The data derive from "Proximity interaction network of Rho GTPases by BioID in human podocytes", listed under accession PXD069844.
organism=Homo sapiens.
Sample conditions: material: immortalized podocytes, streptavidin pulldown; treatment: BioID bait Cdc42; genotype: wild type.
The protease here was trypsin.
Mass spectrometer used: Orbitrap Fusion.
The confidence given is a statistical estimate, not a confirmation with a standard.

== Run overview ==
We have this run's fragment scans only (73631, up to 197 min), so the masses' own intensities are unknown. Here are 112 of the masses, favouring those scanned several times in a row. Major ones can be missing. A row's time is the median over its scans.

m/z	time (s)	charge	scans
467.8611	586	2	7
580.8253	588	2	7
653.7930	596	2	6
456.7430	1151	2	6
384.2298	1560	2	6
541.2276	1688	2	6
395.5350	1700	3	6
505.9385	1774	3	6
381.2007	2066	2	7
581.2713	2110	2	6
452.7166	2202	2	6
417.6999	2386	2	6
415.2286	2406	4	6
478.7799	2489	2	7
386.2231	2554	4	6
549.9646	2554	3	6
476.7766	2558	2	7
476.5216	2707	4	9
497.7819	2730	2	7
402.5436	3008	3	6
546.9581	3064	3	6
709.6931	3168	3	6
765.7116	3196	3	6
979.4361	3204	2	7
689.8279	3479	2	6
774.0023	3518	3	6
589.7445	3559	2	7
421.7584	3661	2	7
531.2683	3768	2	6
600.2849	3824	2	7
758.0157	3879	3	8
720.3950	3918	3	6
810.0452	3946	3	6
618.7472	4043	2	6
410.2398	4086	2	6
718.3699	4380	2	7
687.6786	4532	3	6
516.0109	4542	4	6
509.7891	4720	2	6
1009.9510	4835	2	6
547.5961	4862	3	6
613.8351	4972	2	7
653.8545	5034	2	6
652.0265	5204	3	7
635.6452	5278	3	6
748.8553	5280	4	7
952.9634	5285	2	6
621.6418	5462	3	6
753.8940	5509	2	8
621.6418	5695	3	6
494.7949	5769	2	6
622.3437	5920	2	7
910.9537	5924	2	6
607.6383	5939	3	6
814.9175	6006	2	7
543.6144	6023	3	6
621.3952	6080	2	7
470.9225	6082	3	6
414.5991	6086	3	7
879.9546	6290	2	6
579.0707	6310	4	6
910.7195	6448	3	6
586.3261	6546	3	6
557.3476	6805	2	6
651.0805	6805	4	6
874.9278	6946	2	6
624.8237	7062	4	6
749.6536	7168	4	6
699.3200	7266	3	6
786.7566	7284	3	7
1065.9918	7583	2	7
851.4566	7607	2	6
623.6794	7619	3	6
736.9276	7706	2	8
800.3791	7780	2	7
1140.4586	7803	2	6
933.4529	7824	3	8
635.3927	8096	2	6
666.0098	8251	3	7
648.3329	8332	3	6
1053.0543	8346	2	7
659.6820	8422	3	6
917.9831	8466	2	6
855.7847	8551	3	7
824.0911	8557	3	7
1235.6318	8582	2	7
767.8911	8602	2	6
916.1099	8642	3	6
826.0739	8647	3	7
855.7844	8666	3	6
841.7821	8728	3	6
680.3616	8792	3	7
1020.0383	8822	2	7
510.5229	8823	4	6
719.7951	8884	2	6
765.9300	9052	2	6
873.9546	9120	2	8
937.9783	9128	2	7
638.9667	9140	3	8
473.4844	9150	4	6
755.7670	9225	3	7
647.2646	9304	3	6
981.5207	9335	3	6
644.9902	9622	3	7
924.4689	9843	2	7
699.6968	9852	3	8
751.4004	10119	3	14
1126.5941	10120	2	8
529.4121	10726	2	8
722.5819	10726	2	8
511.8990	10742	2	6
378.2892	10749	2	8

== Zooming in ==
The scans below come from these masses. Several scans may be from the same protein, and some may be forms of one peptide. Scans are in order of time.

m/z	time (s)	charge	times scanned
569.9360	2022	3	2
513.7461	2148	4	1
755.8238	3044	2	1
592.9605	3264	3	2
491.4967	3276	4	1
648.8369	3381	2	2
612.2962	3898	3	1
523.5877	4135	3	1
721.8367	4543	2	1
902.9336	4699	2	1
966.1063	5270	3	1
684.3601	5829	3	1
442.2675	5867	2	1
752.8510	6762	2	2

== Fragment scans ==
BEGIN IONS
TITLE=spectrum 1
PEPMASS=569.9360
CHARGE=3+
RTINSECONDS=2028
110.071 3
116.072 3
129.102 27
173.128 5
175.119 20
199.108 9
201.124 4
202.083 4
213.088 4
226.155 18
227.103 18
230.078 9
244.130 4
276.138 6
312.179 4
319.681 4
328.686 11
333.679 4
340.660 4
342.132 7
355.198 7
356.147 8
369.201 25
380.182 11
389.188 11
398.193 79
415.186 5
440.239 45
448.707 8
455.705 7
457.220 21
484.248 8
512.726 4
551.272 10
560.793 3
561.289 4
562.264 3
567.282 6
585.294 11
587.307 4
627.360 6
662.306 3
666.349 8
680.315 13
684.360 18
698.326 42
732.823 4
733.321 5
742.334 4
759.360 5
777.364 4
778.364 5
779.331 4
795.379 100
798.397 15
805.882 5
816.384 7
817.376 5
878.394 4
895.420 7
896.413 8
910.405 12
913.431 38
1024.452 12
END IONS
Candidate: PKEETVNDPEEAGHR - high
From: Nucleolar protein 56 (NOP56, O00567)
Annotated peaks: imm. H at 110.071, int. TV-CO at 173.128, y1 at 175.119, int. PE-CO at 199.108, int. TV at 201.124, int. ND-CO at 202.083, int. DP at 213.088, b2 at 226.155, int. PE at 227.103, int. ND at 230.078, y5-H2O++ at 276.138, y2 at 312.179, b6-H2O++ at 333.679, y6-H2O++ at 340.660, int. DPE at 342.132, b3 at 355.198, int. PEE at 356.147, y3 at 369.201, y7-H2O++ at 389.188, y7++ at 398.193, y4 at 440.239, b8-NH3++ at 448.707, y8++ at 455.705, b8++ at 457.220, b4 at 484.248, y9++ at 512.726, y5-H2O at 551.272, y10++ at 562.264, b5-H2O at 567.282, b5 at 585.294, b6-H2O at 666.349, y6-H2O at 680.315, b6 at 684.360, y6 at 698.326, y13-H2O++ at 732.823, y13-NH3++ at 733.321, y7-H2O at 777.364, y7 at 795.379, b7 at 798.397, y14++ at 805.882, b8-H2O at 895.420, b8-NH3 at 896.413, y8 at 910.405, b8 at 913.431, y9 at 1024.452

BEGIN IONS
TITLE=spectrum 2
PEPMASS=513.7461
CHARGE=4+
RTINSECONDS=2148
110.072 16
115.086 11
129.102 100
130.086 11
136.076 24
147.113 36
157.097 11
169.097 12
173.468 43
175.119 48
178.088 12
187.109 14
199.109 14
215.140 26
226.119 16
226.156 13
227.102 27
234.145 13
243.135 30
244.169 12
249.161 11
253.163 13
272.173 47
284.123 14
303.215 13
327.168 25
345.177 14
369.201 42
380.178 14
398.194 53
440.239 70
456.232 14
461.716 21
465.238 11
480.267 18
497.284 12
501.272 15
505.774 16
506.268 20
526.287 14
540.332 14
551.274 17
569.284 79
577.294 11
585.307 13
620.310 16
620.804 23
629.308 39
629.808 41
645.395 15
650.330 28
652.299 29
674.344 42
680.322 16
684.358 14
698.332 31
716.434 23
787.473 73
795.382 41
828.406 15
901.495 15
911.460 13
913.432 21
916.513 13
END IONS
Relative to scan 1, this peptide measures about 344.17 Da heavier. Recurring here: that scan's y1, y3, y4, y6, y7 and y7++. Moved by the same mass, divided by the ion's charge: scan 1's b4 to 828.406 (b7 here), b8++ to 629.308 (b11++ here).
Candidate: (+27.99)-KSTPKEETVNDPEEAGHR - medium / KS(+27.99)TPKEETVNDPEEAGHR - very low
The peaks do not settle the modification site.
From: Nucleolar protein 56 (NOP56, O00567)
Annotated peaks for the leading candidate: imm. H at 110.072, a1 at 129.102, b1 at 157.097, y1 at 175.119, int. TP at 199.109, b2-H2O at 226.119, int. PK at 226.156, b2-NH3 at 227.102, b3-H2O at 327.168, b3 at 345.177, y3 at 369.201, y7++ at 398.194, y4 at 440.239, b8-H2O++ at 456.232, b8++ at 465.238, b9-H2O++ at 505.774, y5-H2O at 551.274, y5 at 569.284, b11-H2O++ at 620.310, b11-NH3++ at 620.804, b11++ at 629.308, b11++ iso1 at 629.808, y6-H2O at 680.322, int. PKEETV at 684.358, y6 at 698.332, y7 at 795.382, b7 at 828.406, b8-H2O at 911.460

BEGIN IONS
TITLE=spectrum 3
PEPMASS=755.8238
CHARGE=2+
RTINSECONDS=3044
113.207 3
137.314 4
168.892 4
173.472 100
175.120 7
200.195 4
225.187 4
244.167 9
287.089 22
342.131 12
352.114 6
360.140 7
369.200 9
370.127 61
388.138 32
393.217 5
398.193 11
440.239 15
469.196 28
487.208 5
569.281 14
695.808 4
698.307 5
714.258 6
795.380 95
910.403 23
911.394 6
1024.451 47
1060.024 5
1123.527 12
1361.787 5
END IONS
Against scan 1, the neutral mass is about 197.15 Da lighter. Shared peaks include that scan's y1, y3, y4, y7, y7++, y8 and y9. Shifted by that mass: scan 1's b4 to 287.089 (b2 here), b5 to 388.138 (b3 here), b6 to 487.208 (b4 here).
Candidate: (+27.99)-EETVNDPEEAGHR - fairly high
From: Nucleolar protein 56 (NOP56, O00567)
Annotated peaks: y1 at 175.120, b2 at 287.089, int. DPE at 342.131, a3 at 360.140, y3 at 369.200, b3-H2O at 370.127, b3 at 388.138, y7++ at 398.193, y4 at 440.239, b4-H2O at 469.196, b4 at 487.208, y5 at 569.281, y7 at 795.380, y8 at 910.403, y9 at 1024.451, y10 at 1123.527

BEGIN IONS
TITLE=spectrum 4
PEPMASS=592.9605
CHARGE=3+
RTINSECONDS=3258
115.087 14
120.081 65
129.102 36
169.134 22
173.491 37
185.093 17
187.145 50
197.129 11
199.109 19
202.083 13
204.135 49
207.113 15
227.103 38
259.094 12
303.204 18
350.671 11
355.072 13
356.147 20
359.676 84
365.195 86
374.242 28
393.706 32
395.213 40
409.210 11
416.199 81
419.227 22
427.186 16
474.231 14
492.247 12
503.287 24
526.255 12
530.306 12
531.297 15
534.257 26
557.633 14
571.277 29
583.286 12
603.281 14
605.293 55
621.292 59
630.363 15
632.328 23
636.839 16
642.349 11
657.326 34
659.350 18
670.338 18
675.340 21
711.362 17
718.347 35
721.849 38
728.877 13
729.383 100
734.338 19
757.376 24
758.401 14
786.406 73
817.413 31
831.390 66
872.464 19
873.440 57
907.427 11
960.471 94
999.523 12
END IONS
Candidate: FSKEEPVSSGPEEAVGK - high
From: Nucleolar protein 56 (NOP56, O00567)
Annotated peaks: imm. F at 120.081, y1-H2O at 129.102, int. PV-CO at 169.134, int. PV at 197.129, int. EP-CO at 199.109, y2 at 204.135, a2 at 207.113, int. EP at 227.103, int. EE at 259.094, y3 at 303.204, b6-H2O++ at 350.671, int. EEP at 356.147, b6++ at 359.676, y7++ at 365.195, y4 at 374.242, y8++ at 393.706, b7++ at 409.210, int. PEEA at 427.186, b4 at 492.247, y5 at 503.287, int. PEEAV at 526.255, b5-H2O at 603.281, b5 at 621.292, y6 at 632.328, b6 at 718.347, y7 at 729.383, y8 at 786.406, b7 at 817.413, y9 at 873.440, y10 at 960.471

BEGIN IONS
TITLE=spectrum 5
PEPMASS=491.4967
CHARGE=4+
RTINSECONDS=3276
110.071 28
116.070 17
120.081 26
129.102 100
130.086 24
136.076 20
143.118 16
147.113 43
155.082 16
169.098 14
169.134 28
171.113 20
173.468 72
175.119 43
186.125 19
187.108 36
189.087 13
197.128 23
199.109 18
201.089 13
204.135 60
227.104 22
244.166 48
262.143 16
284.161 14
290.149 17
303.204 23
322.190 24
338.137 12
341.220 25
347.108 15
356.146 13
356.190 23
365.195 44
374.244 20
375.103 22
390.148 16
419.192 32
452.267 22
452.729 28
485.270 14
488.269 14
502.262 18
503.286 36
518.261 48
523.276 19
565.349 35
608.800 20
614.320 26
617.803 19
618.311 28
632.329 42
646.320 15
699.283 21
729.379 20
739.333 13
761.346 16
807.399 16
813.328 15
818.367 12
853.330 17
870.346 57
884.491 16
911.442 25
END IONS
Against scan 4, this peptide measures about 186.10 Da heavier. The peaks in common include scan 4's y2, y3, y4, y5, y6, y7 and y7++. Moved by the same mass, divided by the ion's charge: scan 4's b5 to 807.399 (b6 here), b6++ to 452.729 (b7++ here), b7++ to 502.262 (b8++ here).
Candidate: K(+58.01)FSKEEPVSSGPEEAVGK - low / KFSK(+58.01)EEPVSSGPEEAVGK - very low
The peaks do not settle the modification site.
From: Nucleolar protein 56 (NOP56, O00567), if the peptide is right
Annotated peaks for the leading candidate: imm. F at 120.081, y1-H2O at 129.102, y1-NH3 at 130.086, y1 at 147.113, y2-H2O at 186.125, y2-NH3 at 187.108, y2 at 204.135, int. PVS at 284.161, y3 at 303.204, int. EEP-H2O at 338.137, int. EEP at 356.146, y7-H2O++ at 356.190, y7++ at 365.195, y4 at 374.244, b7++ at 452.729, y5-H2O at 485.270, b8++ at 502.262, y5 at 503.286, b11-H2O++ at 608.800, y6-H2O at 614.320, b11++ at 617.803, y6 at 632.329, y7 at 729.379, b6 at 807.399

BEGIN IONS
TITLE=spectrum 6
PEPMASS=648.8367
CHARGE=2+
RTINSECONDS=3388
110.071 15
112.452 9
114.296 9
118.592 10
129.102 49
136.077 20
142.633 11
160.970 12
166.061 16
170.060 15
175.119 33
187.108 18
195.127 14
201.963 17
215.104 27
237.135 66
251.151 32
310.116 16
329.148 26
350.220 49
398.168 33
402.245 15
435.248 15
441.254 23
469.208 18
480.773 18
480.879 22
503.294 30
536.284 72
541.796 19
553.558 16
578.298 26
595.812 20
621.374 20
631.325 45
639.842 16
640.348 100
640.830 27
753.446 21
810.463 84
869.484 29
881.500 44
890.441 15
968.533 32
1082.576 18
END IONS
Candidate: unassigned

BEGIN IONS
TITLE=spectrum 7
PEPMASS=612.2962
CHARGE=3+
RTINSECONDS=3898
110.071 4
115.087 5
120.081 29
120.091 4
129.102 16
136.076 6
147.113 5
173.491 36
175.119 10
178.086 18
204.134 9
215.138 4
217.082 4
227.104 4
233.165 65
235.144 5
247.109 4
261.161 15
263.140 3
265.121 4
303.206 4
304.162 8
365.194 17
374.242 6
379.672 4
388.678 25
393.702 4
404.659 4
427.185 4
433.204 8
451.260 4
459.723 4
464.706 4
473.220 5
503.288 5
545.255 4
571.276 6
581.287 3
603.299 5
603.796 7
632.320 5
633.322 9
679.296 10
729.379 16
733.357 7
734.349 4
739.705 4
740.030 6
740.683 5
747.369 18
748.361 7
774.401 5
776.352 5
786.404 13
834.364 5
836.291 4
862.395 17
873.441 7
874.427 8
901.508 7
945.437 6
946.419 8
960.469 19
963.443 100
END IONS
Compared with scan 4, this peptide measures about 58.01 Da heavier. Recurring here: that scan's y5, y6, y7, y7++, y8, y8++, y9 and y10. Shifted by that mass, divided by the ion's charge: that scan's b5 to 679.296, b6 to 776.352, b6++ to 388.678.
Candidate: FSK(+58.01)EEPVSSGPEEAVGK - medium
From: Nucleolar protein 56 (NOP56, O00567), if the peptide is right
Annotated peaks: imm. F at 120.081, y1-H2O at 129.102, y1 at 147.113, y2 at 204.134, y3 at 303.206, y7++ at 365.194, y4 at 374.242, b6-H2O++ at 379.672, b6++ at 388.678, y8++ at 393.702, int. PEEA at 427.185, b8-NH3++ at 473.220, y5 at 503.288, y6 at 632.320, b5 at 679.296, y7 at 729.379, b6 at 776.352, y8 at 786.404, y9 at 873.441, b8-NH3 at 945.437, y10 at 960.469

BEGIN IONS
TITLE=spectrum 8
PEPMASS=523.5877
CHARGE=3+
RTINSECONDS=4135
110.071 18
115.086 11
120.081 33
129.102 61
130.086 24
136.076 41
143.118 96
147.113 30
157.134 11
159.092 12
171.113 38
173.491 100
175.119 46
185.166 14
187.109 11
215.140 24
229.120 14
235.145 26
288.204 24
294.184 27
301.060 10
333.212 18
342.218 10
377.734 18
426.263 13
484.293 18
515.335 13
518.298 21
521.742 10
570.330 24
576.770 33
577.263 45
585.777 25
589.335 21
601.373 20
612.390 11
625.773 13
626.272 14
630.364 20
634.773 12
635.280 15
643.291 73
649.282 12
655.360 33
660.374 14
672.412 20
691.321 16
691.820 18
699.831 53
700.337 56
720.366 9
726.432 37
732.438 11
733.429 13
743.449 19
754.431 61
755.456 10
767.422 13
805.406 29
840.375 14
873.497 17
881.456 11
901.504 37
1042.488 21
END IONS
Candidate: AVIDQC(+58.01)NHDNILR - high
From: Integrin alpha-2 (ITGA2, P17301)
Annotated peaks: imm. H at 110.071, a2 at 143.118, b2 at 171.113, y1 at 175.119, y2 at 288.204, y4 at 515.335, y8++ at 521.742, y9-H2O++ at 576.770, y9-NH3++ at 577.263, y9++ at 585.777, y5 at 630.364, y10-NH3++ at 634.773, y10-NH3++ iso1 at 635.280, y10++ at 643.291, y11-NH3++ at 691.321, y11-NH3++ iso1 at 691.820, y11++ at 699.831, y11++ iso1 at 700.337, y6 at 767.422, y7 at 881.456, y8 at 1042.488

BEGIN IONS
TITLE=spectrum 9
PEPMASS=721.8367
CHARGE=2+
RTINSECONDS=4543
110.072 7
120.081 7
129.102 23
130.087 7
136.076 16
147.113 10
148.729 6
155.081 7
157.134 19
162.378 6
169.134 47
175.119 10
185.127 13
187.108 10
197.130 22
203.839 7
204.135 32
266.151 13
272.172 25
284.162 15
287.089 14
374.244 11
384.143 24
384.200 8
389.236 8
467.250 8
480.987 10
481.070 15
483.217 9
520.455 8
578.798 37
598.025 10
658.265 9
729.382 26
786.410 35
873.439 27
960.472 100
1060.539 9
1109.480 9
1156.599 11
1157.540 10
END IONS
Relative to scan 4, the neutral mass is about 334.20 Da lighter. Shared peaks include scan 4's y2, y4, y7, y8, y9 and y10. Shifted by that mass: that scan's b5 to 287.089 (b2 here), b6 to 384.143 (b3 here), b7 to 483.217 (b4 here).
Candidate: (+27.99)-EEPVSSGPEEAVGK - fairly high
From: Nucleolar protein 56 (NOP56, O00567)
Annotated peaks: y1-H2O at 129.102, y1-NH3 at 130.087, y1 at 147.113, int. GP at 155.081, int. PV-CO at 169.134, y2-NH3 at 187.108, int. PV at 197.130, y2 at 204.135, int. PVS-H2O at 266.151, int. PVS at 284.162, b2 at 287.089, y4 at 374.244, b3 at 384.143, b4 at 483.217, y12++ at 578.798, y7 at 729.382, y8 at 786.410, y9 at 873.439, y10 at 960.472, y12 at 1156.599

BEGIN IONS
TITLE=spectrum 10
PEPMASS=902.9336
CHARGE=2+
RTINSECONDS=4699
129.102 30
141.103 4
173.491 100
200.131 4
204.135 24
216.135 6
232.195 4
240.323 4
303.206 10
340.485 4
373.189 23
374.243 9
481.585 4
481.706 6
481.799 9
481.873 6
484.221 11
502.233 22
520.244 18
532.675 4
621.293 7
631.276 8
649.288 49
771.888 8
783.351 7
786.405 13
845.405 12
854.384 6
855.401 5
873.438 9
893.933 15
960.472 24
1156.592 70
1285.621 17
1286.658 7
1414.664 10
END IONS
Compared with scan 4, this peptide measures about 27.99 Da heavier. Recurring here: scan 4's y2, y3, y4, y8, y9 and y10. Shifted by that mass: that scan's b4 to 520.244, b5 to 649.288, b7 to 845.405.
Candidate: (+27.99)-FSKEEPVSSGPEEAVGK - medium / FS(+27.99)KEEPVSSGPEEAVGK - very low
The peaks do not settle the modification site.
From: Nucleolar protein 56 (NOP56, O00567)
Annotated peaks for the leading candidate: y1-H2O at 129.102, y2 at 204.135, int. SK at 216.135, y3 at 303.206, b3-H2O at 373.189, y4 at 374.243, b4-H2O at 502.233, b4 at 520.244, a5 at 621.293, b5-H2O at 631.276, b5 at 649.288, y15++ at 771.888, y8 at 786.405, b7 at 845.405, y9 at 873.438, prec-H2O++ at 893.933, y10 at 960.472, y12 at 1156.592, y13 at 1285.621, y14 at 1414.664

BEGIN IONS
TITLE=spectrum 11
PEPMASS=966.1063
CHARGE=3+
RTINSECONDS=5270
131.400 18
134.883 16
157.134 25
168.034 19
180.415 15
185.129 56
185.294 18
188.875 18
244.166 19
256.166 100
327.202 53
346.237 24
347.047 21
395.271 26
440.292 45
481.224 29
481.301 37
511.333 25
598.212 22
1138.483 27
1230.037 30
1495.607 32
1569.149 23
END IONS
Candidate: LAALALASSENSSSTPEEC(+58.01)EEMSEKPK - low
From: Nucleolar protein 56 (NOP56, O00567), if the peptide is right
Annotated peaks: a2 at 157.134, b2 at 185.129, y2 at 244.166, b3 at 256.166, int. AALA at 327.202, b5 at 440.292, y9 at 1138.483

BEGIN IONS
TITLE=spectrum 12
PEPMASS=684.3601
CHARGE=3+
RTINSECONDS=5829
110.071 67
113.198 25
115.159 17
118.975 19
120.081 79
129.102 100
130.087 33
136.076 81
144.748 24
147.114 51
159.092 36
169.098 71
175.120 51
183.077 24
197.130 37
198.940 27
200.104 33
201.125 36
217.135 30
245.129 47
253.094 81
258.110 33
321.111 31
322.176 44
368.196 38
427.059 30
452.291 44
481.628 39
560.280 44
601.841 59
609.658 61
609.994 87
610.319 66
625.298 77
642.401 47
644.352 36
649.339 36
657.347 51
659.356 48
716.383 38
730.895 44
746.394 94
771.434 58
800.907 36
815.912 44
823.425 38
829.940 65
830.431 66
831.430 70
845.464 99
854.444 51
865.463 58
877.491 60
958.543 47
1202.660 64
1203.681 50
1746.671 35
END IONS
Candidate: (-17.03)-QIPAAQEQPFIVSNQNKR - fairly high
From: Integrin alpha-2 (ITGA2, P17301)
Annotated peaks: imm. F at 120.081, y1 at 175.120, a2 at 197.130, b3 at 322.176, int. PAAQ at 368.196, y10++ at 601.841, y16+++ at 609.658, y16+++ iso1 at 609.994, int. PAAQEQ at 625.298, y11-NH3++ at 657.347, y5 at 659.356, y6 at 746.394, y14++ at 829.940, y7 at 845.464, y15++ at 865.463, y8 at 958.543, y10 at 1202.660

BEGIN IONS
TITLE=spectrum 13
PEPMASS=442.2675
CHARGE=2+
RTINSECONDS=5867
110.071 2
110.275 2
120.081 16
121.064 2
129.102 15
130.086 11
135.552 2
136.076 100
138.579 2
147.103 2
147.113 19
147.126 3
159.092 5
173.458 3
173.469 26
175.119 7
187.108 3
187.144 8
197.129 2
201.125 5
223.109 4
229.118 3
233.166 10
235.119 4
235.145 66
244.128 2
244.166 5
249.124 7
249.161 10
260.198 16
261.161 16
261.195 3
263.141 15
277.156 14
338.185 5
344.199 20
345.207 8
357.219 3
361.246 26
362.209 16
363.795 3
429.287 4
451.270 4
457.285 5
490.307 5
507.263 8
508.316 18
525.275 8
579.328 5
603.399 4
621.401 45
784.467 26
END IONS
Candidate: VYLFTIK - high
From: Integrin alpha-2 (ITGA2, P17301)
Annotated peaks: imm. F at 120.081, y1-H2O at 129.102, y1-NH3 at 130.086, imm. Y at 136.076, y1 at 147.113, int. LF-CO at 233.166, a2 at 235.145, int. FT at 249.124, int. YL-CO at 249.161, y2 at 260.198, int. LF at 261.161, b2 at 263.141, int. YL at 277.156, int. LFT-H2O at 344.199, y3 at 361.246, int. LFT at 362.209, y4-H2O at 490.307, y4 at 508.316, int. YLFT at 525.275, y5-H2O at 603.399, y5 at 621.401, y6 at 784.467

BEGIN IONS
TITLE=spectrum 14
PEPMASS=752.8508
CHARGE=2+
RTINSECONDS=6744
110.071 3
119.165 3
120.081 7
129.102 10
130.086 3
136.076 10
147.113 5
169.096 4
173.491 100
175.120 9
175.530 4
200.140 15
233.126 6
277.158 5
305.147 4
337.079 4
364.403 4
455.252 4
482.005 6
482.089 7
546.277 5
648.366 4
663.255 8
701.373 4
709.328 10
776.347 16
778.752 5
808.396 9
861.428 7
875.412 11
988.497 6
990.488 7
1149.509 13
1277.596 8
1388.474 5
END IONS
Candidate: no confident match

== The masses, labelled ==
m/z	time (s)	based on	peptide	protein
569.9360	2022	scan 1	PKEETVNDPEEAGHR	NOP56
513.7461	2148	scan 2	(+27.99)-KSTPKEETVNDPEEAGHR (site uncertain)	NOP56
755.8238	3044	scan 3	(+27.99)-EETVNDPEEAGHR	NOP56
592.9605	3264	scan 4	FSKEEPVSSGPEEAVGK	NOP56
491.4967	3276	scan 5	K(+58.01)FSKEEPVSSGPEEAVGK (uncertain)	NOP56, if the peptide is right
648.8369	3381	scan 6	unknown	-
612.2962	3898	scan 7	FSK(+58.01)EEPVSSGPEEAVGK (uncertain)	NOP56, if the peptide is right
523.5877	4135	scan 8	AVIDQC(+58.01)NHDNILR	ITGA2
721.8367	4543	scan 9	(+27.99)-EEPVSSGPEEAVGK	NOP56
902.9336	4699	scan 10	(+27.99)-FSKEEPVSSGPEEAVGK (site uncertain)	NOP56
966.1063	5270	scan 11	LAALALASSENSSSTPEEC(+58.01)EEMSEKPK (uncertain)	NOP56, if the peptide is right
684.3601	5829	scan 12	(-17.03)-QIPAAQEQPFIVSNQNKR	ITGA2
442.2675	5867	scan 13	VYLFTIK	ITGA2
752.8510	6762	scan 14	unknown	-

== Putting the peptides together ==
- Scans 1, 2, 3, 4, 9 and 10: 5 peptides of Nucleolar protein 56 (NOP56, O00567). These scans cover residues 536-553 and 562-578 of its 594 residues. Scans 5, 7 and 11 may belong here too.
- Scans 8, 12 and 13: 3 peptides of Integrin alpha-2 (ITGA2, P17301). These scans cover residues 294-306, 527-533 and 805-822 of its 1181 residues.